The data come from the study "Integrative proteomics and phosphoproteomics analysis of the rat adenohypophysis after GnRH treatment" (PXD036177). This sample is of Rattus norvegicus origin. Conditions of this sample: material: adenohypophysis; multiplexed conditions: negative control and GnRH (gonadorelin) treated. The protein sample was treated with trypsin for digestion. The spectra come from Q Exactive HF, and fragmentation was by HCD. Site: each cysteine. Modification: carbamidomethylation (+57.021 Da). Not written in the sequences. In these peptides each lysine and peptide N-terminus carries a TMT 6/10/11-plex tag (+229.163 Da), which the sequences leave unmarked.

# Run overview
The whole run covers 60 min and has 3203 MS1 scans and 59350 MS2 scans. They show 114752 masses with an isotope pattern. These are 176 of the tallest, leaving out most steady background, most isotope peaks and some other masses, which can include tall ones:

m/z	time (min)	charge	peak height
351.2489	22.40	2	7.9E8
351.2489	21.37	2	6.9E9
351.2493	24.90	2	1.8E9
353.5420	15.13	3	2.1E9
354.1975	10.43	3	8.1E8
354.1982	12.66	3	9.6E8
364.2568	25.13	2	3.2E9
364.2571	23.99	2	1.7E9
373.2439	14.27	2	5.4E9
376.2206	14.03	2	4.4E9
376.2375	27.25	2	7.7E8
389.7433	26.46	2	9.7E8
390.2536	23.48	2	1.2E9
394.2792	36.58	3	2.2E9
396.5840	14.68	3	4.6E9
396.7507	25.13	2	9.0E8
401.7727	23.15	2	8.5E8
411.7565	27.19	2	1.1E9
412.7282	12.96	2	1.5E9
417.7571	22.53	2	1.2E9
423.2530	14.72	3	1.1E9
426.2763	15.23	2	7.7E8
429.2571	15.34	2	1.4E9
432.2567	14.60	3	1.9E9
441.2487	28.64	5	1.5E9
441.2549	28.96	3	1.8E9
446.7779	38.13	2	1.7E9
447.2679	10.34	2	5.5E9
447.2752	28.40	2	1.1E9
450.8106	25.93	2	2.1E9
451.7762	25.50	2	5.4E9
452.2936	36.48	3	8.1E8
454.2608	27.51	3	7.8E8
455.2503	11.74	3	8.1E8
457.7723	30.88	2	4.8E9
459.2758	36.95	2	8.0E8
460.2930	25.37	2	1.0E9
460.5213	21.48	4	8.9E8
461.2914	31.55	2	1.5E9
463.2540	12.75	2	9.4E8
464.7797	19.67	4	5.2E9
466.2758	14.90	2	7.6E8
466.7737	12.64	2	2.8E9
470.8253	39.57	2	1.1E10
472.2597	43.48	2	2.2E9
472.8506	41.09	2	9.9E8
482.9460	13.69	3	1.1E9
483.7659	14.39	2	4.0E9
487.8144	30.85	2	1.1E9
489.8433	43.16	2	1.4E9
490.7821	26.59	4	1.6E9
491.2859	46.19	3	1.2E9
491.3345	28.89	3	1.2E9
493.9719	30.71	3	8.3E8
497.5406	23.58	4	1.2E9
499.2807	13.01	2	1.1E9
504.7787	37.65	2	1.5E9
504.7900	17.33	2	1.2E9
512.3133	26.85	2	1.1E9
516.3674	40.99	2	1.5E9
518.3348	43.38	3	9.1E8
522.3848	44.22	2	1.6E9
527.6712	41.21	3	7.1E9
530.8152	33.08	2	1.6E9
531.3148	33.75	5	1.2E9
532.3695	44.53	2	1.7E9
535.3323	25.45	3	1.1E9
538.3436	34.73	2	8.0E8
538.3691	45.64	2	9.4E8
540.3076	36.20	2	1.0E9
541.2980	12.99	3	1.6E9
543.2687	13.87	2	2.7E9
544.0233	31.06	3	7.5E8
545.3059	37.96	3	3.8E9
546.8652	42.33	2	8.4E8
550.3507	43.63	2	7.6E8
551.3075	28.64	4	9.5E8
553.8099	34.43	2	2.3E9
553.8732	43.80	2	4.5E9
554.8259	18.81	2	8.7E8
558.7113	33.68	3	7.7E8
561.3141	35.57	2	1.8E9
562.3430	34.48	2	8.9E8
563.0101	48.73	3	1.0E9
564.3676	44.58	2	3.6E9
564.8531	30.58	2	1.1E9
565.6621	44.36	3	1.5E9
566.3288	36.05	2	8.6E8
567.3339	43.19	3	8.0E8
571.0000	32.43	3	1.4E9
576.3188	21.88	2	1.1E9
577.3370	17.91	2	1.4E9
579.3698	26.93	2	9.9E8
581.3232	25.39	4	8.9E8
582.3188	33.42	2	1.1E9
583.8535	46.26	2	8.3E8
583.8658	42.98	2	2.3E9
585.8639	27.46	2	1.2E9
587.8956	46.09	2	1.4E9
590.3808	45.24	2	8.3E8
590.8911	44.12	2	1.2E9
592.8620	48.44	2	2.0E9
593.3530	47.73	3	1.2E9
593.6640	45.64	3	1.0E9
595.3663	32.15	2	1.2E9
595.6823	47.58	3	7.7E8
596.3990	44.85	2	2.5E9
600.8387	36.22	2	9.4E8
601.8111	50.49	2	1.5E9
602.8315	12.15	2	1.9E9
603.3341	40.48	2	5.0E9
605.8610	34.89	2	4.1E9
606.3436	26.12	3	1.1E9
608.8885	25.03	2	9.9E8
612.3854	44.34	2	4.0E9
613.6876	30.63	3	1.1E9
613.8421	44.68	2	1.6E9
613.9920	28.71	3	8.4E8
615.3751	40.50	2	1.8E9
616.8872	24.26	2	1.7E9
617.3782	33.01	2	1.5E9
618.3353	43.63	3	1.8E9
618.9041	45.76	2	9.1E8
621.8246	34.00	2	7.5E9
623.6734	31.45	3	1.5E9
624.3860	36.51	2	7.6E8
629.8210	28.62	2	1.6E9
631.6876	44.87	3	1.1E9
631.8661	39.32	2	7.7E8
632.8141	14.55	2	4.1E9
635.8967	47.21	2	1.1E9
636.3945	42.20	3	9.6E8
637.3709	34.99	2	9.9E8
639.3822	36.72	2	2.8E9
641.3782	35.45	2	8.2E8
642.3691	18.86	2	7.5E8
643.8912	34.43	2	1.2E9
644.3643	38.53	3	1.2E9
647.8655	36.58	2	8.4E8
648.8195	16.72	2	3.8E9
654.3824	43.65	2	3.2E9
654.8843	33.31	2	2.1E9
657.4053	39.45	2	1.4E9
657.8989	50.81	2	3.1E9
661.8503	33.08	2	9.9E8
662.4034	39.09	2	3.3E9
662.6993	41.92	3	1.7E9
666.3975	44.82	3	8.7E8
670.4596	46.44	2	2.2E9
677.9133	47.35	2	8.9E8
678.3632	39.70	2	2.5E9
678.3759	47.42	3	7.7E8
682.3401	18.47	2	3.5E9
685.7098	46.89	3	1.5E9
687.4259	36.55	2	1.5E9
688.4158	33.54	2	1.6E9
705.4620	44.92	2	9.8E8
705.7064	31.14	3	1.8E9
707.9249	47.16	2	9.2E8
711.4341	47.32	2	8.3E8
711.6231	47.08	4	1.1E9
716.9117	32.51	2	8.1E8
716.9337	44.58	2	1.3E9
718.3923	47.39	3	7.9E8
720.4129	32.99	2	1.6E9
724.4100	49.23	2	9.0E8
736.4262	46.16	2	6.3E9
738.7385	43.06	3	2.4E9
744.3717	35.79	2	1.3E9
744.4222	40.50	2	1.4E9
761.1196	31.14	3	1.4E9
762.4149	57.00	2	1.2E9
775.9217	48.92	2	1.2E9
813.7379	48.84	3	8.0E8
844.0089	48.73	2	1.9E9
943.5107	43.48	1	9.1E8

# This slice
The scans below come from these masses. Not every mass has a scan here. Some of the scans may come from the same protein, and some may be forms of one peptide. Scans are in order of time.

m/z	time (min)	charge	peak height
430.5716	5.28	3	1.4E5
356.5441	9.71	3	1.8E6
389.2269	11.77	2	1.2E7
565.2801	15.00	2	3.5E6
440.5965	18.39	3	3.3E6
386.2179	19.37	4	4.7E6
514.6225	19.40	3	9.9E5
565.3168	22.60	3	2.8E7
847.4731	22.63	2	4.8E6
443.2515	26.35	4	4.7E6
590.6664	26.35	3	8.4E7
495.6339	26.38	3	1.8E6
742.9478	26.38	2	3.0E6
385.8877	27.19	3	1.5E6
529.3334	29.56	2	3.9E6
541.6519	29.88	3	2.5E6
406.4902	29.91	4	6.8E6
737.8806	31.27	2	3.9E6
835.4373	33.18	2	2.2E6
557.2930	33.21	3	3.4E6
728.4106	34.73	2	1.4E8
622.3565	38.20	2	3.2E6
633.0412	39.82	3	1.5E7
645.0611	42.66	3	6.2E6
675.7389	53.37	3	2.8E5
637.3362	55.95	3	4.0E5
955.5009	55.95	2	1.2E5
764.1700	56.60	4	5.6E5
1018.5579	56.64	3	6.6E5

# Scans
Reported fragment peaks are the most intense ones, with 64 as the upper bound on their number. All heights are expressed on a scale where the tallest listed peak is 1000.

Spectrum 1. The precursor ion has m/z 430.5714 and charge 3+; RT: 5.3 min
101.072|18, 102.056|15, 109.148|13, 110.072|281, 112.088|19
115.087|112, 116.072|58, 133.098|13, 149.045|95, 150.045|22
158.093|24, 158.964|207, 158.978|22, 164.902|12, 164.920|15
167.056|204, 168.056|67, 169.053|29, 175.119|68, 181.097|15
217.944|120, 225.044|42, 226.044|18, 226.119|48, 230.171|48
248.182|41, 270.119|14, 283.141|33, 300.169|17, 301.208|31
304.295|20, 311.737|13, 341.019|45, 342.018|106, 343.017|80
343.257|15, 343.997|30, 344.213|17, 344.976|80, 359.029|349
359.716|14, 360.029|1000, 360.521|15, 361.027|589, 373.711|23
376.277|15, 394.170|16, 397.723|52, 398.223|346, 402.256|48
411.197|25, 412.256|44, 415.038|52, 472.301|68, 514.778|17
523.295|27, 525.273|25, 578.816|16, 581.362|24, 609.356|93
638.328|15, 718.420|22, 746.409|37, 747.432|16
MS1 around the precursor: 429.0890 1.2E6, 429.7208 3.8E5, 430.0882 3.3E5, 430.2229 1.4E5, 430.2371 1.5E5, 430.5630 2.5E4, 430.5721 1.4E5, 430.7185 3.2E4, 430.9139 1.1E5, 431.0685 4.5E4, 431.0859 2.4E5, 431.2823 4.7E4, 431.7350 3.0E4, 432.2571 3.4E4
Matched peaks: 175.119 is y1; 609.356 is y5; 746.409 is y6; 373.711 is y6++; 397.723 is b5++; 514.778 is b7++; 158.093 is y1-NH3; 101.072 is imm. Q; 102.056 is imm. E; 110.072 is imm. H; 112.088 is imm. R-NH3; 230.171 is intact tag
Match: QEGHLPHSR
Match confidence: highly likely, 85%
From: F-box/WD repeat-containing protein 8 (Fbxw8, P0DL28)

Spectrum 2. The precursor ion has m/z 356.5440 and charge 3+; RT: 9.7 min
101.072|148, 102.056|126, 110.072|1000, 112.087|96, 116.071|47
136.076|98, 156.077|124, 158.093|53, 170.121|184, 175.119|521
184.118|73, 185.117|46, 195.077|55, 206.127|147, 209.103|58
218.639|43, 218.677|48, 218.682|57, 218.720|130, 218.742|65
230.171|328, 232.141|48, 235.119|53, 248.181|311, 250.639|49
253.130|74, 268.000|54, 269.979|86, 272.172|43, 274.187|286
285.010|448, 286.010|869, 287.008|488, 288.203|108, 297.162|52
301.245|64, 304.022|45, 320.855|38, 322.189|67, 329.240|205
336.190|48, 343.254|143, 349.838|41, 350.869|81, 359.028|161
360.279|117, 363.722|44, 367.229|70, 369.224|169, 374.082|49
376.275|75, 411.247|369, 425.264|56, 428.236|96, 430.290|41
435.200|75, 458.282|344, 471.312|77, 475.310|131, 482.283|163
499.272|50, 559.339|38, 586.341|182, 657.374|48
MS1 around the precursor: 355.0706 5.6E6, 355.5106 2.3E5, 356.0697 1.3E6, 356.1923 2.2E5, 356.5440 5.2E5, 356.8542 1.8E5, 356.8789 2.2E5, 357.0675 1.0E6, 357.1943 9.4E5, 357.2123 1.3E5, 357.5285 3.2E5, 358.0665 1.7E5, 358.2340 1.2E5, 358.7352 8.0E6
Matched peaks: 175.119 is y1; 274.187 is y2; 411.247 is y3; 206.127 is y3++; 482.283 is y4; 329.240 is b1; 458.282 is b2; 586.341 is b3; 657.374 is b4; 158.093 is y1-NH3; 297.162 is y5-NH3++; 301.245 is a1; 430.290 is a2; 350.869 is precursor-NH3+++; 101.072 is imm. Q; 102.056 is imm. E; 110.072 is imm. H; 112.087 is imm. R-NH3; 230.171 is intact tag
Match: VEQAHVR
Match confidence: almost certain, 99%
From: Diacylglycerol kinase (Dgkk, F1LZW2)

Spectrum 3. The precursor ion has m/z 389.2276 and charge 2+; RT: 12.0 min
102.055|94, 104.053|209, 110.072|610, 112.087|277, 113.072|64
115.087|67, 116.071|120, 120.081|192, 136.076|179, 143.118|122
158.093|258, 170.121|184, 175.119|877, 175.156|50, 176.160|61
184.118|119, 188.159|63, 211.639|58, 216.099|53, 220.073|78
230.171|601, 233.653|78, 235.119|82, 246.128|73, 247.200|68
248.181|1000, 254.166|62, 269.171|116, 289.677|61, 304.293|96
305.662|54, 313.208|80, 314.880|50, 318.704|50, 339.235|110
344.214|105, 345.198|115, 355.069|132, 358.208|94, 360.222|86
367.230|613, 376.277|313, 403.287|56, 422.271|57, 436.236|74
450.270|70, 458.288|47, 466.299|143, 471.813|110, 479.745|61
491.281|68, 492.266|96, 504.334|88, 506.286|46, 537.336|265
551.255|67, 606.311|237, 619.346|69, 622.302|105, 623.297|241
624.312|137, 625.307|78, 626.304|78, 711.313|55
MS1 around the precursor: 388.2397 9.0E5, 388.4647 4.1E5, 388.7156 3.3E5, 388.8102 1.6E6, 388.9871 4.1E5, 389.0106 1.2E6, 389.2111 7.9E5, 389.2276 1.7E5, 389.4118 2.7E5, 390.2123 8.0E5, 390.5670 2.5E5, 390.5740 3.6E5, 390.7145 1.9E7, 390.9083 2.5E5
Matched peaks: no ion series assigned
Match: no reliable match

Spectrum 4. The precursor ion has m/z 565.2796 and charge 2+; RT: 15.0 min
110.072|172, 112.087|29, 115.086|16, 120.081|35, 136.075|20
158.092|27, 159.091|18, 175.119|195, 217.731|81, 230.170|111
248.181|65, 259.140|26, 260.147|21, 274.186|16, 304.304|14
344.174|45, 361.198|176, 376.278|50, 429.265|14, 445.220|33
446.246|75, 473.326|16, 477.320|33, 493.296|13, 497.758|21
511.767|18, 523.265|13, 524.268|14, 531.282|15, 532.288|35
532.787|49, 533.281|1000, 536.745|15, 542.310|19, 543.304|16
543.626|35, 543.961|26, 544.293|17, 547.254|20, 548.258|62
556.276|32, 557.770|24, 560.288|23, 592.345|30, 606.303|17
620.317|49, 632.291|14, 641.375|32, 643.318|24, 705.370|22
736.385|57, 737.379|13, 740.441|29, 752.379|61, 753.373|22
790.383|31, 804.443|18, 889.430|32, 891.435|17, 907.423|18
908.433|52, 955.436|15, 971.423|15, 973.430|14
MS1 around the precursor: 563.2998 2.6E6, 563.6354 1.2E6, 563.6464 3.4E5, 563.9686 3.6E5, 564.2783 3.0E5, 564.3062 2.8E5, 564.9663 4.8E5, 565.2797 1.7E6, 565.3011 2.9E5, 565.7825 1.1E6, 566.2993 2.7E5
Matched peaks: 175.119 is y1; 446.246 is b2; 560.288 is b3; 955.436 is b6; 158.092 is y1-NH3; 259.140 is y2-NH3; 620.317 is y5-CH4SO; 891.435 is b6-CH4SO; 532.288 is a3; 533.281 is precursor-CH4SO++; 556.276 is precursor-H2O++; 112.087 is imm. R-NH3; 120.081 is imm. F; 230.170 is intact tag
Match: TDNM[+15.9949]FTR
Match confidence: highly likely, 90%
From: Beta-mannosidase (Manba, Q4FZV0)

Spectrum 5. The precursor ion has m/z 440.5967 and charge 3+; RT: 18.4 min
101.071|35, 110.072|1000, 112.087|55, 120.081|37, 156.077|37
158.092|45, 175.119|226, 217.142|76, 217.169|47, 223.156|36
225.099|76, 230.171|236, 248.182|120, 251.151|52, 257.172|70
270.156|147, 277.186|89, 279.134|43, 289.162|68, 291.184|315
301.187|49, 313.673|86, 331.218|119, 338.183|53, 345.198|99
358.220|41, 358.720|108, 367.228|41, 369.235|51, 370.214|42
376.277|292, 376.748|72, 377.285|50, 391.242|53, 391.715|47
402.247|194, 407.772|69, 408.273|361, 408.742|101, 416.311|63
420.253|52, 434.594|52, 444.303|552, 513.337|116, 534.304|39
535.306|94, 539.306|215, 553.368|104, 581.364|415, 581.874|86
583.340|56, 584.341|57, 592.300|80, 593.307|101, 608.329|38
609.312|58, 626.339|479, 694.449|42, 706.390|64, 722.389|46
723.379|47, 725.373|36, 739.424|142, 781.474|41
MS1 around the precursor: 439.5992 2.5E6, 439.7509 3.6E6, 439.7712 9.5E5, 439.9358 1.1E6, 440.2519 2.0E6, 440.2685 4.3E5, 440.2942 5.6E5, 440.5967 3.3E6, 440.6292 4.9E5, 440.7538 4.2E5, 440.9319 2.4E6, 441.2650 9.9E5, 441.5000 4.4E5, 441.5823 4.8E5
Matched peaks: 175.119 is y1; 289.162 is y2; 402.247 is y3; 539.306 is y4; 270.156 is y4++; 626.339 is y5; 313.673 is y5++; 739.424 is y6; 370.214 is y6++; 331.218 is b1; 444.303 is b2; 581.364 is b3; 291.184 is b3++; 694.449 is b4; 781.474 is b5; 391.242 is b5++; 158.092 is y1-NH3; 608.329 is y5-H2O; 609.312 is y5-NH3; 722.389 is y6-NH3; 416.311 is a2; 553.368 is a3; 434.594 is precursor-H2O+++; 223.156 is int. LH-CO; 225.099 is int. SH; 251.151 is int. LH; 338.183 is int. HLS; 110.072 is imm. H; 112.087 is imm. R-NH3; 230.171 is intact tag
Match: TLHLSHLNR
Match confidence: almost certain, 99%
From: Cell cycle and apoptosis regulator 2 (Ccar2, F1LM55)

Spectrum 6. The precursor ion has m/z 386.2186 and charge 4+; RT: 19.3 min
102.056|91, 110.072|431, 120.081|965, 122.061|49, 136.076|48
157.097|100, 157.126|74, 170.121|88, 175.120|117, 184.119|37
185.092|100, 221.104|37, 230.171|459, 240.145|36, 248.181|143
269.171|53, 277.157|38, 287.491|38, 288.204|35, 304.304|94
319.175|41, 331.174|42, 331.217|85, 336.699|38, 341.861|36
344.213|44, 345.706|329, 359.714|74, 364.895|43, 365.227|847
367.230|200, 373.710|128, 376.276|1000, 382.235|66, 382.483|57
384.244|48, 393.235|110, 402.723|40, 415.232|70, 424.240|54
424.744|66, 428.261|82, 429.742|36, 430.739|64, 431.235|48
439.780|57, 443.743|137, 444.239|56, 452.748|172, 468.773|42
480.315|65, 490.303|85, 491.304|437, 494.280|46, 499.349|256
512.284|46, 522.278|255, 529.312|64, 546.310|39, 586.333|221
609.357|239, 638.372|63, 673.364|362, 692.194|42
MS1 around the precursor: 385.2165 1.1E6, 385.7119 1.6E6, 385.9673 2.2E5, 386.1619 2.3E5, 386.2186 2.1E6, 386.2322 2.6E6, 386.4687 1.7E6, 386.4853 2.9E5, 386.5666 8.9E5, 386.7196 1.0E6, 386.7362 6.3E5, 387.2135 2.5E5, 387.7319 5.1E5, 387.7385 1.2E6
Matched peaks: 376.276 is y1; 491.304 is y2; 638.372 is y3; 367.230 is b1; 184.119 is b1++; 480.315 is b2; 609.357 is b3; 373.710 is b4++; 424.240 is b5++; 452.748 is b6++; 415.232 is b5-H2O++; 443.743 is b6-H2O++; 102.056 is imm. E; 110.072 is imm. H; 120.081 is imm. F; 230.171 is intact tag
Match: HLEHTGFDK
Match confidence: almost certain, 99%
From: Iron-responsive element-binding protein 2 (Ireb2, Q62751)

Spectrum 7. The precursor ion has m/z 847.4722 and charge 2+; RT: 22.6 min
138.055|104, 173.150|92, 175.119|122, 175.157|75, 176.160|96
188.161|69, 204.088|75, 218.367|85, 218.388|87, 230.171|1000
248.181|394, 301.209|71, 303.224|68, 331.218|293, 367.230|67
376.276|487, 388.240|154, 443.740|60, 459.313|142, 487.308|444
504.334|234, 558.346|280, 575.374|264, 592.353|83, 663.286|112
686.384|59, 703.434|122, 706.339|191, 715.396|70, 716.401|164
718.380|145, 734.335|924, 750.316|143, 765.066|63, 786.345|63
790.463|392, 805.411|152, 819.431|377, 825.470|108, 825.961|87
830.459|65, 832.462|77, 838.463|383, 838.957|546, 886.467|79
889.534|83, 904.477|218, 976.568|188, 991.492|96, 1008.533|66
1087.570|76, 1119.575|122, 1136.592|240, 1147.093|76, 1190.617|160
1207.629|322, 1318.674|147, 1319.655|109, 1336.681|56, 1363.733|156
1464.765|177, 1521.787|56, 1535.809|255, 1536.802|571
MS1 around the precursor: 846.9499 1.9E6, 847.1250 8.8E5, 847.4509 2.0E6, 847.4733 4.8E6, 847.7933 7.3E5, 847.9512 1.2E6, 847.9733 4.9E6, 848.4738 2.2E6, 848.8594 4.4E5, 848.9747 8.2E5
Matched peaks: 376.276 is y1; 504.334 is y2; 575.374 is y3; 703.434 is y4; 790.463 is y5; 889.534 is y6; 976.568 is y7; 1136.592 is y8; 1207.629 is y9; 1363.733 is y11; 331.218 is b1; 388.240 is b2; 487.308 is b3; 558.346 is b4; 718.380 is b5; 805.411 is b6; 904.477 is b7; 991.492 is b8; 1119.575 is b9; 1190.617 is b10; 1318.674 is b11; 886.467 is b7-H2O; 303.224 is a1; 459.313 is a3; 838.463 is precursor-H2O++; 838.957 is precursor-NH3++; 230.171 is intact tag
Match: TGVACSVSQAQK
Match confidence: almost certain, 99%
From: Large ribosomal subunit protein uL6 (Rpl9, P17077)

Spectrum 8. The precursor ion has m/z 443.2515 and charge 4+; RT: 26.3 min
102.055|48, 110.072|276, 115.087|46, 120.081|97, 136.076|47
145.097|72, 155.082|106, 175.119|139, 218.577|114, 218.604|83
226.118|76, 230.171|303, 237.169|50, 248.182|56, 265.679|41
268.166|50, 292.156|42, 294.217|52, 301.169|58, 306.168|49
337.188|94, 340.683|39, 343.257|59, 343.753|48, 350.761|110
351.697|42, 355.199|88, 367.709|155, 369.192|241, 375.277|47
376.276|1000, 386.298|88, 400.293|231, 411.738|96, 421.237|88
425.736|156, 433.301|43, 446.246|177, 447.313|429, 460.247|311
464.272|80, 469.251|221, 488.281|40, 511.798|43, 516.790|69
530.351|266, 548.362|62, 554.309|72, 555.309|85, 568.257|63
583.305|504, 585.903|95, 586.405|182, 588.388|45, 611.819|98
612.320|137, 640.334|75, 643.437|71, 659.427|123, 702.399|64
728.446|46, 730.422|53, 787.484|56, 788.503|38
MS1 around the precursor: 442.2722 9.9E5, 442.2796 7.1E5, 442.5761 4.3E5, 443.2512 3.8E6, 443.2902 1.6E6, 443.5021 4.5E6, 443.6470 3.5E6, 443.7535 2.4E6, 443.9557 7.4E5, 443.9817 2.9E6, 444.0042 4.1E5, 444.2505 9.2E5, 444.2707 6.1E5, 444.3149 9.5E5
Matched peaks: 376.276 is y1; 447.313 is y2; 548.362 is y3; 446.246 is b2; 583.305 is b3; 292.156 is b3++; 340.683 is b4++; 369.192 is b5++; 425.736 is b6++; 469.251 is b7++; 554.309 is b9++; 611.819 is b10++; 530.351 is y3-H2O; 265.679 is y3-H2O++; 702.399 is y5-H2O; 460.247 is b7-H2O++; 516.790 is b8-H2O++; 555.309 is a3; 155.082 is int. PG; 268.166 is int. PGL; 355.199 is int. PGLS; 102.055 is imm. E; 110.072 is imm. H; 230.171 is intact tag; 612.320 is b10++ 13C
Match: SEHPGLSIGDTAK
Match confidence: almost certain, 99%
From: High mobility group protein B2 (Hmgb2, P52925)

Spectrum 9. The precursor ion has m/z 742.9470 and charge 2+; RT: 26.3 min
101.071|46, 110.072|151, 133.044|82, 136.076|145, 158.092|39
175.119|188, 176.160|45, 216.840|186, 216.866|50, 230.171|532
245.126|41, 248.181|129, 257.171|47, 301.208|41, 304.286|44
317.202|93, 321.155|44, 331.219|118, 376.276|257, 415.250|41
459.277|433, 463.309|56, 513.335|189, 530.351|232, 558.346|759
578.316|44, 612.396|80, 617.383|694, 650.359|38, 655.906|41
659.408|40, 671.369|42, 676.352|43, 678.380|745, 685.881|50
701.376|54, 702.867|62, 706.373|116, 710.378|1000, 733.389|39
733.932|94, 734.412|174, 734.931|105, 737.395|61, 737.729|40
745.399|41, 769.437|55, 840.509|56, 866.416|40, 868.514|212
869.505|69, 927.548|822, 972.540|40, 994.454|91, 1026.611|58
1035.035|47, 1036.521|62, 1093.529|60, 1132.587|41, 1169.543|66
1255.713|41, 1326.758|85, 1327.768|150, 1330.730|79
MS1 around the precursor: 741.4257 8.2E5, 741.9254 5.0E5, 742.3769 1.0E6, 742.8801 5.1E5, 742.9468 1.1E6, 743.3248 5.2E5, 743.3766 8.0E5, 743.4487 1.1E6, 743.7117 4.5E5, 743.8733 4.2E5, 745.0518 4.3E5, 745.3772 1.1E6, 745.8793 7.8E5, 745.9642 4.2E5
Matched peaks: 376.276 is y1; 463.309 is y2; 617.383 is y4; 927.548 is y8; 1026.611 is y9; 331.219 is b1; 459.277 is b2; 558.346 is b3; 769.437 is b6; 868.514 is b7; 530.351 is a3; 101.071 is imm. Q; 230.171 is intact tag
Match: TQVPGGVPGSK
Match confidence: almost certain, 99%
From: Zinc finger protein 516 (Zfp516, A0ABK0LHI7)

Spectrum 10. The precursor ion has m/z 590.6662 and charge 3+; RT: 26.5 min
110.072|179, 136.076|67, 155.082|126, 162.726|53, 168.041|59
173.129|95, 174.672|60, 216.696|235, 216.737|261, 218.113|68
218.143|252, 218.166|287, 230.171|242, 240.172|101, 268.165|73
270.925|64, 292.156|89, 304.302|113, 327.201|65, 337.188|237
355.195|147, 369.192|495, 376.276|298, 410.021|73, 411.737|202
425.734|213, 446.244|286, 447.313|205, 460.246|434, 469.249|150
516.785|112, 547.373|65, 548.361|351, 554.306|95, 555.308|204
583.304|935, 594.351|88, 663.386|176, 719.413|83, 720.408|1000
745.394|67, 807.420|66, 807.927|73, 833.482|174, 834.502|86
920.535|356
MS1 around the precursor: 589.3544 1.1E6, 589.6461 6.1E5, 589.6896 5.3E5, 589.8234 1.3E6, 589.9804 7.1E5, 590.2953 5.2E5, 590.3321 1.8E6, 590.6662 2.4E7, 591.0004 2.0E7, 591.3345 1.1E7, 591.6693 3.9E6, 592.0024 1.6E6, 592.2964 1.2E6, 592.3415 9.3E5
Same neutral mass as scan 8, at another charge and at about the same time. The peaks in common include scan 8's b3++, b5++, b6++, b7++, b9++, y1, y2 and y3.
Matched peaks: 376.276 is y1; 447.313 is y2; 548.361 is y3; 663.386 is y4; 720.408 is y5; 920.535 is y7; 594.351 is y10++; 446.244 is b2; 583.304 is b3; 292.156 is b3++; 369.192 is b5++; 425.734 is b6++; 469.249 is b7++; 554.306 is b9++; 460.246 is b7-H2O++; 516.785 is b8-H2O++; 555.308 is a3; 155.082 is int. PG; 268.165 is int. PGL; 355.195 is int. PGLS; 110.072 is imm. H; 230.171 is intact tag
Match: SEHPGLSIGDTAK
Match confidence: almost certain, 99%
From: High mobility group protein B2 (Hmgb2, P52925)

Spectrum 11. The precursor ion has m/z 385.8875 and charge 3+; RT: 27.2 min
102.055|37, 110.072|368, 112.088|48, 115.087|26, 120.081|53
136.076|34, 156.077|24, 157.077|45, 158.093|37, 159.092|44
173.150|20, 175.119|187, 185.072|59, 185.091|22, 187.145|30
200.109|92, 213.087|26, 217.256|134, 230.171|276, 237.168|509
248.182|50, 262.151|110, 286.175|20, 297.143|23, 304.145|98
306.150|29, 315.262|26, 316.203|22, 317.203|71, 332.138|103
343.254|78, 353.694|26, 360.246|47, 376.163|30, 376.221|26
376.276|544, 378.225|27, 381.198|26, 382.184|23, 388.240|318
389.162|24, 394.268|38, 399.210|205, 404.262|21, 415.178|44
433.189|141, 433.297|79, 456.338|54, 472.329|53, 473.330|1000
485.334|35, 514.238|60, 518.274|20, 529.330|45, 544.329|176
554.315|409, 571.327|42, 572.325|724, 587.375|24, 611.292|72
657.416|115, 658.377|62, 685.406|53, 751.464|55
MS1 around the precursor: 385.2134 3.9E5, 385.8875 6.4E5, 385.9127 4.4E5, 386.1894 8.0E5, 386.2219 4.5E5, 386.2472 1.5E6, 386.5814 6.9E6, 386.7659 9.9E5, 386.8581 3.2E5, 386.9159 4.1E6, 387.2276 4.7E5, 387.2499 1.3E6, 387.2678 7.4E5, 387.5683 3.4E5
Matched peaks: 175.119 is y1; 262.151 is y2; 399.210 is y3; 200.109 is y3++; 343.254 is b1; 529.330 is b2; 658.377 is b3; 158.093 is y1-NH3; 381.198 is y3-H2O; 382.184 is y3-NH3; 315.262 is a1; 102.055 is imm. E; 110.072 is imm. H; 112.088 is imm. R-NH3; 159.092 is imm. W; 230.171 is intact tag
Match: LWEVHSR
Match confidence: almost certain, 98%
From: F-box/WD repeat-containing protein 8 (Fbxw8, P0DL28)

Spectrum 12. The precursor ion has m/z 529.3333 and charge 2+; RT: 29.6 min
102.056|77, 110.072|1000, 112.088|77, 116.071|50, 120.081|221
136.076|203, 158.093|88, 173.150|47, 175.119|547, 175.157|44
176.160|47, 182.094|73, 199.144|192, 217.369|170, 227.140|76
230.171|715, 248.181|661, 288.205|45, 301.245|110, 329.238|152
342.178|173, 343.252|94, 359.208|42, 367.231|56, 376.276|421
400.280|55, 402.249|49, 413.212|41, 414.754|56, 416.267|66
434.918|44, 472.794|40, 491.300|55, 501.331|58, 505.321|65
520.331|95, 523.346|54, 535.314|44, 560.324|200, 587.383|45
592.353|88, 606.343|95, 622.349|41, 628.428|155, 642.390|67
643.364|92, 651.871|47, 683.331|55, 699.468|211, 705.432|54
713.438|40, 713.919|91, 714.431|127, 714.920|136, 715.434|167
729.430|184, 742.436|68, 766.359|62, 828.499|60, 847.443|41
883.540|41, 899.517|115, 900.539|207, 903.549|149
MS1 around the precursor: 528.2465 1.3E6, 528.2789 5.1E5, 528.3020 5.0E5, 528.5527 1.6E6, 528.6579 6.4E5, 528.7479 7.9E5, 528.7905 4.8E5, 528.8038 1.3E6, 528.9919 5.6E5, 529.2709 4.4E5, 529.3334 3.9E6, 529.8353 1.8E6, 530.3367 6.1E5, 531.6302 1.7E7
Matched peaks: 175.119 is y1; 359.208 is y3; 642.390 is y6; 729.430 is y7; 329.238 is b1; 416.267 is b2; 628.428 is b4; 699.468 is b5; 883.540 is b7; 158.093 is y1-NH3; 342.178 is y3-NH3; 413.212 is y4-NH3; 301.245 is a1; 520.331 is precursor-H2O++; 112.088 is imm. R-NH3; 230.171 is intact tag
Match: VSLVAPSR
Match confidence: highly likely, 95%
From: Diacylglycerol kinase (Dgkk, F1LZW2)

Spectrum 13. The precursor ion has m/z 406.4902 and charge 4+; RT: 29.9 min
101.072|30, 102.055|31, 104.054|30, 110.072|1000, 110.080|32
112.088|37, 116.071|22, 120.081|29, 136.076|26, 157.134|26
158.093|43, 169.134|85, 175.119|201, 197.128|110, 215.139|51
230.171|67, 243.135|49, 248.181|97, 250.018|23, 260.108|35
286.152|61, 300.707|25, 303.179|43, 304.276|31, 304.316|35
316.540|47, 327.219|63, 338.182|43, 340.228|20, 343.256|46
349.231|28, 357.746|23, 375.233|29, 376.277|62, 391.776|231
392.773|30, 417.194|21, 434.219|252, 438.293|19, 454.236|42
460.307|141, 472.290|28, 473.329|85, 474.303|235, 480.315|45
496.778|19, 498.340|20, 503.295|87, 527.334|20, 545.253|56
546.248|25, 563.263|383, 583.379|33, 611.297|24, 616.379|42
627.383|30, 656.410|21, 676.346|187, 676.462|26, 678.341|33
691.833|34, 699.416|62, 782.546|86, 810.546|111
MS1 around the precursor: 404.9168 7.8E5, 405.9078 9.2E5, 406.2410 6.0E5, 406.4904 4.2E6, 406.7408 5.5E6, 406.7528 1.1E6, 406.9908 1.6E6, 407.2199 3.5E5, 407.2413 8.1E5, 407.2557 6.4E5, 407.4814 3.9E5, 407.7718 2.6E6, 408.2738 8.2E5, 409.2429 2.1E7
Matched peaks: 175.119 is y1; 303.179 is y2; 434.219 is y3; 563.263 is y4; 676.346 is y5; 300.707 is b3++; 349.231 is b4++; 810.546 is b5; 474.303 is b6++; 316.540 is b6+++; 158.093 is y1-NH3; 286.152 is y2-NH3; 417.194 is y3-NH3; 545.253 is y4-H2O; 583.379 is b3-NH3; 340.228 is b4-H2O++; 782.546 is a5; 197.128 is int. LT-H2O; 215.139 is int. LT; 243.135 is int. LE; 260.108 is int. MQ; 101.072 is imm. Q; 102.055 is imm. E; 104.054 is imm. M; 110.072 is imm. H; 112.088 is imm. R-NH3; 230.171 is intact tag
Match: RLTPLHLEMQR
Match confidence: almost certain, 98%
From: Cell cycle and apoptosis regulator 2 (Ccar2, F1LM55)

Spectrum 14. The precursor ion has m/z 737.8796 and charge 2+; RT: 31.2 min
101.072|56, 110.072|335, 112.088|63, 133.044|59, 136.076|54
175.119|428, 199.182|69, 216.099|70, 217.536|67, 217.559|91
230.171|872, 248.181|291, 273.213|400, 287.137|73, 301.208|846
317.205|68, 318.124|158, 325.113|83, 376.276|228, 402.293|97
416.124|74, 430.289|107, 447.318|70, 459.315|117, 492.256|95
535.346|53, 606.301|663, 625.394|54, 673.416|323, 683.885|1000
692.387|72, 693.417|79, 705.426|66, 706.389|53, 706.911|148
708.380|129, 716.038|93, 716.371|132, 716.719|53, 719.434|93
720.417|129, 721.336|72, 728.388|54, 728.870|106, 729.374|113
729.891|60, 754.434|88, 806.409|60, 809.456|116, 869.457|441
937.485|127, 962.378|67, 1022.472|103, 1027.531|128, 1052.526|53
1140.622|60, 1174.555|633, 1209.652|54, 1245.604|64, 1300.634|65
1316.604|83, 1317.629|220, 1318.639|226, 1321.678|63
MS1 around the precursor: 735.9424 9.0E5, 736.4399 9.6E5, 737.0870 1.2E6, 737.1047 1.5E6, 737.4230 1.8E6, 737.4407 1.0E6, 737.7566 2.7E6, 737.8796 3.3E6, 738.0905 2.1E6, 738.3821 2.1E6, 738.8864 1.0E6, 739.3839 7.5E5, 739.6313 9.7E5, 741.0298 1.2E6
Matched peaks: 175.119 is y1; 606.301 is y5; 721.336 is y6; 1174.555 is y10; 301.208 is b1; 625.394 is b4; 754.434 is b5; 869.457 is b6; 1027.531 is b8; 1140.622 is b9; 1300.634 is b10; 318.124 is y2-NH3; 273.213 is a1; 728.870 is precursor-H2O++; 729.374 is precursor-NH3++; 112.088 is imm. R-NH3; 133.044 is imm. C(cam); 230.171 is intact tag
Match: APNLEDTGLCR
Match confidence: almost certain, 99%
From: Similar to Protein C20orf29 (Predicted) (RGD1561852_predicted, A6HQD2)

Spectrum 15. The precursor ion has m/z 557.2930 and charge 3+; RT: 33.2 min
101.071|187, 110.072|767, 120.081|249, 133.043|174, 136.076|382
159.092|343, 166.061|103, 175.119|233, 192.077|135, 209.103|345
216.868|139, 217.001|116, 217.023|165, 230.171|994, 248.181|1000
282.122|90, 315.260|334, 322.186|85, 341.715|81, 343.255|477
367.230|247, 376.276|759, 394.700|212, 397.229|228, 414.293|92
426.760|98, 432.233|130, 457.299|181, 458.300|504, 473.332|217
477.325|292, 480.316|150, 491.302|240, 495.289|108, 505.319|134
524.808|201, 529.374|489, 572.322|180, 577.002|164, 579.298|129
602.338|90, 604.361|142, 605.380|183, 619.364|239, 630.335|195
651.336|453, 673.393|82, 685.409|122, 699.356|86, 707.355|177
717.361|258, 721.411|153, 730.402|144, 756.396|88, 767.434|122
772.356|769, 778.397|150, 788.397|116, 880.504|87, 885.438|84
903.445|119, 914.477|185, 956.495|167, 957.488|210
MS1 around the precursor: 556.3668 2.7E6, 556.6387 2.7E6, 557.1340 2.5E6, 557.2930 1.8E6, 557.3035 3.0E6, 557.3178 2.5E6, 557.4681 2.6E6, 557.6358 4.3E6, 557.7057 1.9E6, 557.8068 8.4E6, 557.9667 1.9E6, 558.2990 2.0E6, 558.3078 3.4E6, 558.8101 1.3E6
Matched peaks: 376.276 is y1; 505.319 is y2; 619.364 is y3; 432.233 is b2; 579.298 is b3; 707.355 is b4; 778.397 is b5; 602.338 is y3-NH3; 101.071 is imm. Q; 120.081 is imm. F; 133.043 is imm. C(cam); 230.171 is intact tag
Match: SDFQACLNEK
Match confidence: highly likely, 90%
From: Iron-responsive element-binding protein 2 (Ireb2, Q62751)

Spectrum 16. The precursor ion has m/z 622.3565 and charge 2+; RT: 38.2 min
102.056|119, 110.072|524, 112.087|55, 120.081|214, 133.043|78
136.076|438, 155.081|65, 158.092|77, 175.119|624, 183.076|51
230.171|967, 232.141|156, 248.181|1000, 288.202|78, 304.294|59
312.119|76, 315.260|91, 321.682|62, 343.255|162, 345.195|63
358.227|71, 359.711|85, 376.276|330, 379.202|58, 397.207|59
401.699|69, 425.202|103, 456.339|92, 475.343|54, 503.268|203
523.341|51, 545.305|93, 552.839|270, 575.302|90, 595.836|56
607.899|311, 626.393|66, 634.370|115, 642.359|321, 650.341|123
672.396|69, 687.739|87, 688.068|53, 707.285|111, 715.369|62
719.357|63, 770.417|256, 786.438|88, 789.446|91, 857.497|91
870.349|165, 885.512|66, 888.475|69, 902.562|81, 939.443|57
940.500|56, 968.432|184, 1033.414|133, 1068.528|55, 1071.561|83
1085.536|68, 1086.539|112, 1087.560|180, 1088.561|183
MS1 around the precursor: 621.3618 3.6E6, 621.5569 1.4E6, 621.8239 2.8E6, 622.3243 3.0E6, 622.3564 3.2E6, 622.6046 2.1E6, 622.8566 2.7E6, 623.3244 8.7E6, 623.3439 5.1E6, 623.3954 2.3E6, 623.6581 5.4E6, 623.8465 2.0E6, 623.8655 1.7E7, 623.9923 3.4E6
Matched peaks: no ion series assigned
Match: no peptide assigned

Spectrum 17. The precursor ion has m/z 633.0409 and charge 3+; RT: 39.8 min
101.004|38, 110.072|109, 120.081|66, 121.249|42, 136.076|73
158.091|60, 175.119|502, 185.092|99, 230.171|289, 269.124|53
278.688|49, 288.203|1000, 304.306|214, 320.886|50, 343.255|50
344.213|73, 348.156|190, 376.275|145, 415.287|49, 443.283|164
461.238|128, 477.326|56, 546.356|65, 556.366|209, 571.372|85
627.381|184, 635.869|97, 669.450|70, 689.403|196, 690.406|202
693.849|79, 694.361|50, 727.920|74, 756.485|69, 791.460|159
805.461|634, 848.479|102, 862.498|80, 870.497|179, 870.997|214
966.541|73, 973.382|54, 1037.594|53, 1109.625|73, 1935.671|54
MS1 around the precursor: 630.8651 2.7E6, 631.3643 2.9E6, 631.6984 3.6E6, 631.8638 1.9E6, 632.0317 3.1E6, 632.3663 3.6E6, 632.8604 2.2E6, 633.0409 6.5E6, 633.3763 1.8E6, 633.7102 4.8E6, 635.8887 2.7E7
Matched peaks: 175.119 is y1; 288.203 is y2; 627.381 is y5; 727.920 is y13++; 344.213 is b1; 443.283 is b2; 556.366 is b3; 669.450 is b4; 756.485 is b5; 635.869 is b10++; 805.461 is b13++; 158.091 is y1-NH3; 966.541 is y8-NH3; 415.287 is a2; 230.171 is intact tag
Match: NVILSSAAERPLEIR
Match confidence: almost certain, 99%
From: Ribonuclease P/MRP subunit p30 (Rpp30, A0A8I6AG83)

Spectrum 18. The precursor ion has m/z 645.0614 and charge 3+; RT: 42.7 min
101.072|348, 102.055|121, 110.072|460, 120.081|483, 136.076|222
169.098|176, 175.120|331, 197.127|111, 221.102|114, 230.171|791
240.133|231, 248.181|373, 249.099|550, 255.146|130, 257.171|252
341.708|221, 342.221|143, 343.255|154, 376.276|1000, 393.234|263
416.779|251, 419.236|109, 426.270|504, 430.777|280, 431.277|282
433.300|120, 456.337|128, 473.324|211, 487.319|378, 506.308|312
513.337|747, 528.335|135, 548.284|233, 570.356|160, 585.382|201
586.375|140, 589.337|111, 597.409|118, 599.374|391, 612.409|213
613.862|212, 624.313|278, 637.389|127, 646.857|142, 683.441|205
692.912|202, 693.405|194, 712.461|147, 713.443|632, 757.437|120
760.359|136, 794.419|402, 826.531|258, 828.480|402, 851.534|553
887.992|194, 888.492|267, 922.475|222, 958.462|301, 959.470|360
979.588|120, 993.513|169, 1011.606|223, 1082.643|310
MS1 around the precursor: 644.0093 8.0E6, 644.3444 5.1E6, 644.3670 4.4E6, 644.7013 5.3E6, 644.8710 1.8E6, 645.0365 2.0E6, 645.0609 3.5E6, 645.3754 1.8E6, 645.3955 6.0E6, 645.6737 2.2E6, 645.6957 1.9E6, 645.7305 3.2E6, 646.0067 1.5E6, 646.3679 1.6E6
Matched peaks: 376.276 is y1; 513.337 is y2; 257.171 is y2++; 612.409 is y3; 683.441 is y4; 342.221 is y4++; 851.534 is y6; 426.270 is y6++; 979.588 is y8; 343.255 is b1; 456.337 is b2; 585.382 is b3; 713.443 is b4; 826.531 is b5; 1011.606 is b7; 1082.643 is b8; 240.133 is int. APA; 101.072 is imm. Q; 102.055 is imm. E; 110.072 is imm. H; 230.171 is intact tag
Match: LLEQLQGAPAAVHK
Match confidence: almost certain, 99%
From: 5'-(N(7)-methylguanosine 5'-triphospho)-[mRNA] hydrolase (Dcp1b, D3ZZJ7)

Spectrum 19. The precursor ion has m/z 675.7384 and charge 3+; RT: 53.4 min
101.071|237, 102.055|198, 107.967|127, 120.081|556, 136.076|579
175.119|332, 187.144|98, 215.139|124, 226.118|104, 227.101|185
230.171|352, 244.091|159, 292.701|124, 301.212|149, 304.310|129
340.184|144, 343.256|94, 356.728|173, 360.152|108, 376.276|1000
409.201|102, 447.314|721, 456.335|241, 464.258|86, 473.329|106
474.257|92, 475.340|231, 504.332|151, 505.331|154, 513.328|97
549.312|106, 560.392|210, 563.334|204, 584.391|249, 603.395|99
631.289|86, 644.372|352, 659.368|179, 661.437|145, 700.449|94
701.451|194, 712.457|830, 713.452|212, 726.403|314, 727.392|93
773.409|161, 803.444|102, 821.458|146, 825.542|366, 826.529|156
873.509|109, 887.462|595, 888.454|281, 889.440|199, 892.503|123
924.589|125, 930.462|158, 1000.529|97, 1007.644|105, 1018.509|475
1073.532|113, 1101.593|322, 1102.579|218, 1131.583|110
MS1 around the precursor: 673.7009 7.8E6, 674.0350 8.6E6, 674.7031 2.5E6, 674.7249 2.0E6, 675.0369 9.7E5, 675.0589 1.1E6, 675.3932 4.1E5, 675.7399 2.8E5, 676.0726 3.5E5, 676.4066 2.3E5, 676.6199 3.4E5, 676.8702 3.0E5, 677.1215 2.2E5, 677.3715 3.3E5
Matched peaks: 175.119 is y1; 644.372 is y6; 773.409 is y7; 887.462 is y8; 1000.529 is y9; 1101.593 is y10; 343.256 is b1; 456.335 is b2; 584.391 is b3; 712.457 is b4; 825.542 is b5; 1007.644 is b7-H2O; 101.071 is imm. Q; 102.055 is imm. E; 230.171 is intact tag
Match: ILQQLVTLNEGIEAVR
Match confidence: almost certain, 99%
From: Leucine rich adaptor protein 1 (Lurap1, D4A8G3)

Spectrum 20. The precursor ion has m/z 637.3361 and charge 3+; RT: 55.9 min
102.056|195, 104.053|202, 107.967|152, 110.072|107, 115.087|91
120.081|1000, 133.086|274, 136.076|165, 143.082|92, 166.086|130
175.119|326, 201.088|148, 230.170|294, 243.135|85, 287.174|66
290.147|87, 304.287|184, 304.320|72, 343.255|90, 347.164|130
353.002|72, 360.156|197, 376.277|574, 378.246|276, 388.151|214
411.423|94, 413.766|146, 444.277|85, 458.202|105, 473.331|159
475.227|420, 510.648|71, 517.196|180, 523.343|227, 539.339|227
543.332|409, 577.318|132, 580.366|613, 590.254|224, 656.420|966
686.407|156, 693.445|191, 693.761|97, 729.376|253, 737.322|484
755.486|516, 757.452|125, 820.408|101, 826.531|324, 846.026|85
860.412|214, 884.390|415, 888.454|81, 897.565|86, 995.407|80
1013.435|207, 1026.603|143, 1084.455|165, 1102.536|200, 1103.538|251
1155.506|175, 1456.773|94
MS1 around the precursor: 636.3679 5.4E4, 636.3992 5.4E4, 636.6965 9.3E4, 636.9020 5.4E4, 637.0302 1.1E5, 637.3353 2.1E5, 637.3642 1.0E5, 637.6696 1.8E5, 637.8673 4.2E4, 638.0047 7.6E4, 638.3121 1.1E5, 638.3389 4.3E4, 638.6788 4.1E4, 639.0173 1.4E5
Matched peaks: 175.119 is y1; 290.147 is y2; 347.164 is y3; 475.227 is y4; 590.254 is y5; 737.322 is y6; 884.390 is y7; 1013.435 is y8; 1155.506 is y10; 343.255 is b1; 543.332 is b3; 656.420 is b4; 755.486 is b5; 826.531 is b6; 897.565 is b7; 1026.603 is b8; 458.202 is y4-NH3; 360.156 is y6-H2O++; 115.087 is int. AA-CO; 143.082 is int. AA; 201.088 is int. AE; 243.135 is int. EL; 102.056 is imm. E; 120.081 is imm. F; 230.170 is intact tag
Match: IAELVAAEFFDQGDR
Match confidence: almost certain, 99%
From: cGMP-specific 3',5'-cyclic phosphodiesterase (Pde5a, O54735)

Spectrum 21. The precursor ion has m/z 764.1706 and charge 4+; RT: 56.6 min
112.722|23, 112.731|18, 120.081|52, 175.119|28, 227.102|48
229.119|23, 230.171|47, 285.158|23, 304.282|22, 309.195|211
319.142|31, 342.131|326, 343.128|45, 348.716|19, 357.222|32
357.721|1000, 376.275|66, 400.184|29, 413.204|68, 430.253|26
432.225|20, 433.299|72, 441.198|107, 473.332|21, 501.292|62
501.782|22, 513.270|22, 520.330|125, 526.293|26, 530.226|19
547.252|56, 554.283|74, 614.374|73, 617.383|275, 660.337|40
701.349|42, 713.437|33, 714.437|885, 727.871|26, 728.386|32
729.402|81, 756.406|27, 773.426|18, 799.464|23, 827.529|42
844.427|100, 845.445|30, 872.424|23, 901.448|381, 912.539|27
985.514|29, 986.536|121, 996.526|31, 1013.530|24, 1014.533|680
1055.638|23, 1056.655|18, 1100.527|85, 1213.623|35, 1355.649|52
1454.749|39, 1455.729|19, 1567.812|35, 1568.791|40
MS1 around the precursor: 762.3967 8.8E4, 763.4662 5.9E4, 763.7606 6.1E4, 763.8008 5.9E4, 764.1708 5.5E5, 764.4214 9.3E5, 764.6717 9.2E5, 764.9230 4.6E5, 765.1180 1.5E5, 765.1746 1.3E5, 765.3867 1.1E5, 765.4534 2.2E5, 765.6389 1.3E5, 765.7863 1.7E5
Matched peaks: 376.275 is y1; 433.299 is y2; 520.330 is y3; 617.383 is y4; 309.195 is y4++; 714.437 is y5; 357.721 is y5++; 827.529 is y6; 1055.638 is y8; 430.253 is b2; 501.292 is b3; 614.374 is b4; 729.402 is b5; 844.427 is b6; 901.448 is b7; 1014.533 is b8; 1355.649 is b11; 1567.812 is b13; 348.716 is y5-H2O++; 996.526 is b8-H2O; 986.536 is a8; 227.102 is int. PE; 229.119 is int. LD; 285.158 is int. GNL; 319.142 is int. FGN; 342.131 is int. PED; 400.184 is int. GNLD; 432.225 is int. LFGN; 441.198 is int. PEDV; 554.283 is int. PEDVL; 701.349 is int. PEDVLF; 120.081 is imm. F; 230.171 is intact tag
Match: AEALDDGLPEDVLFGNLDLLPPSGK
Match confidence: almost certain, 99%
From: Cell cycle and apoptosis regulator 2 (Ccar2, F1LM55)

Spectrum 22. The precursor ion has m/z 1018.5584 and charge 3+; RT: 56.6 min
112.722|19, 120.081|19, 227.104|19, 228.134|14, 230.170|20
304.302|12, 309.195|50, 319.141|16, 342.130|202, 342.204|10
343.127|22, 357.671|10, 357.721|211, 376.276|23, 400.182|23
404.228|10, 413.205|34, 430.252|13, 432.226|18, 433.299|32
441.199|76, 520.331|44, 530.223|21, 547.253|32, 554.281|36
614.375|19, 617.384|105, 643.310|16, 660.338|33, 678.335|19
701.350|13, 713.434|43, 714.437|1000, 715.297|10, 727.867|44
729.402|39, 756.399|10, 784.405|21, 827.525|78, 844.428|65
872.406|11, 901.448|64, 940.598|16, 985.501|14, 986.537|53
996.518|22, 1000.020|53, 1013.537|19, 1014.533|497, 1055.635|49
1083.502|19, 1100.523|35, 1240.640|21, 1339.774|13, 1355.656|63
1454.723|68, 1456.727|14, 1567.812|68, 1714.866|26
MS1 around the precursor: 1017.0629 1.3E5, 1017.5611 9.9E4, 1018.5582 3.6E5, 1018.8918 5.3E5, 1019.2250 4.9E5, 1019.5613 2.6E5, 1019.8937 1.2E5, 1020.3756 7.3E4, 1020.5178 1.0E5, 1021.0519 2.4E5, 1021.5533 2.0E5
The same neutral mass as scan 21, in a different charge state and at about the same time. The peaks in common include scan 21's y2, y3, y4, y4++, y5, y5++, y6 and y8.
Matched peaks: 376.276 is y1; 433.299 is y2; 520.331 is y3; 617.384 is y4; 309.195 is y4++; 714.437 is y5; 357.721 is y5++; 827.525 is y6; 940.598 is y7; 1055.635 is y8; 1339.774 is y11; 430.252 is b2; 614.375 is b4; 729.402 is b5; 844.428 is b6; 901.448 is b7; 1014.533 is b8; 1240.640 is b10; 1355.656 is b11; 1454.723 is b12; 1567.812 is b13; 1714.866 is b14; 996.518 is b8-H2O; 986.537 is a8; 227.104 is int. PE; 228.134 is int. NL; 319.141 is int. FGN; 342.130 is int. PED; 342.204 is int. LDL; 400.182 is int. GNLD; 432.226 is int. LFGN; 441.199 is int. PEDV; 554.281 is int. PEDVL; 701.350 is int. PEDVLF; 120.081 is imm. F; 230.170 is intact tag
Match: AEALDDGLPEDVLFGNLDLLPPSGK
Match confidence: almost certain, 99%
From: Cell cycle and apoptosis regulator 2 (Ccar2, F1LM55)

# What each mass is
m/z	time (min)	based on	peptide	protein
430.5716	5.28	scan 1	QEGHLPHSR	Fbxw8
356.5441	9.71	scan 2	VEQAHVR	Dgkk
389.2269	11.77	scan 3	unknown	-
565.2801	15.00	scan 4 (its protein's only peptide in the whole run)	TDNM[+15.9949]FTR	Manba (rests on one peptide)
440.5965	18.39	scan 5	TLHLSHLNR	Ccar2
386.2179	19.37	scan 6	HLEHTGFDK	Ireb2
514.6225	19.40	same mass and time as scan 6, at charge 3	HLEHTGFDK	Ireb2
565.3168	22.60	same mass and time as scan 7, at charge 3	TGVACSVSQAQK	Rpl9
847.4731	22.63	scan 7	TGVACSVSQAQK	Rpl9
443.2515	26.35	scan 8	SEHPGLSIGDTAK	Hmgb2
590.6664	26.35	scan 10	SEHPGLSIGDTAK	Hmgb2
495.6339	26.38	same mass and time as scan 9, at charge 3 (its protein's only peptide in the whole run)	TQVPGGVPGSK	Zfp516 (rests on one peptide)
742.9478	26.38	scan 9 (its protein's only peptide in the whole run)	TQVPGGVPGSK	Zfp516 (rests on one peptide)
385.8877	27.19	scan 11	LWEVHSR	Fbxw8
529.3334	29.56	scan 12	VSLVAPSR	Dgkk
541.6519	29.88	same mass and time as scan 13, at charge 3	RLTPLHLEMQR	Ccar2
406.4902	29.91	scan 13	RLTPLHLEMQR	Ccar2
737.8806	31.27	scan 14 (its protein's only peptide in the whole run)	APNLEDTGLCR	Similar to Protein C20orf29 (Predicted) (A6HQD2) (rests on one peptide)
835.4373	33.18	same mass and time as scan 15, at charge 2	SDFQACLNEK	Ireb2
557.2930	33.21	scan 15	SDFQACLNEK	Ireb2
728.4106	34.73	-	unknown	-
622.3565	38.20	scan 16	unknown	-
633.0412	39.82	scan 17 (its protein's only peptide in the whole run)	NVILSSAAERPLEIR	Rpp30 (rests on one peptide)
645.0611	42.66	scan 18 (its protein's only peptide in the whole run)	LLEQLQGAPAAVHK	Dcp1b (rests on one peptide)
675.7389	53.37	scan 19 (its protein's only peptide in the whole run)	ILQQLVTLNEGIEAVR	Lurap1 (rests on one peptide)
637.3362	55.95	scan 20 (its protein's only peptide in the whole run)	IAELVAAEFFDQGDR	Pde5a (rests on one peptide)
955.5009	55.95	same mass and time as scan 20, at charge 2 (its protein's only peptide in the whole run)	IAELVAAEFFDQGDR	Pde5a (rests on one peptide)
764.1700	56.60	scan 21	AEALDDGLPEDVLFGNLDLLPPSGK	Ccar2
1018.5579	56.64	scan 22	AEALDDGLPEDVLFGNLDLLPPSGK	Ccar2

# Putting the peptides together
- Scans 1 and 11: 2 peptides of F-box/WD repeat-containing protein 8 (Fbxw8, P0DL28). These scans cover residues 160-168 and 506-512 of its 596 residues.
- Scans 2 and 12: 2 peptides of Diacylglycerol kinase (Dgkk, F1LZW2). These scans cover residues 358-365 and 677-683 of its 1345 residues.
- Scans 5, 13, 21 and 22: 3 peptides of Cell cycle and apoptosis regulator 2 (Ccar2, F1LM55). These scans cover residues 172-180, 763-787 and 894-904 of its 922 residues.
- Scans 6 and 15: 2 peptides of Iron-responsive element-binding protein 2 (Ireb2, Q62751). These scans cover residues 395-403 and 462-471 of its 963 residues.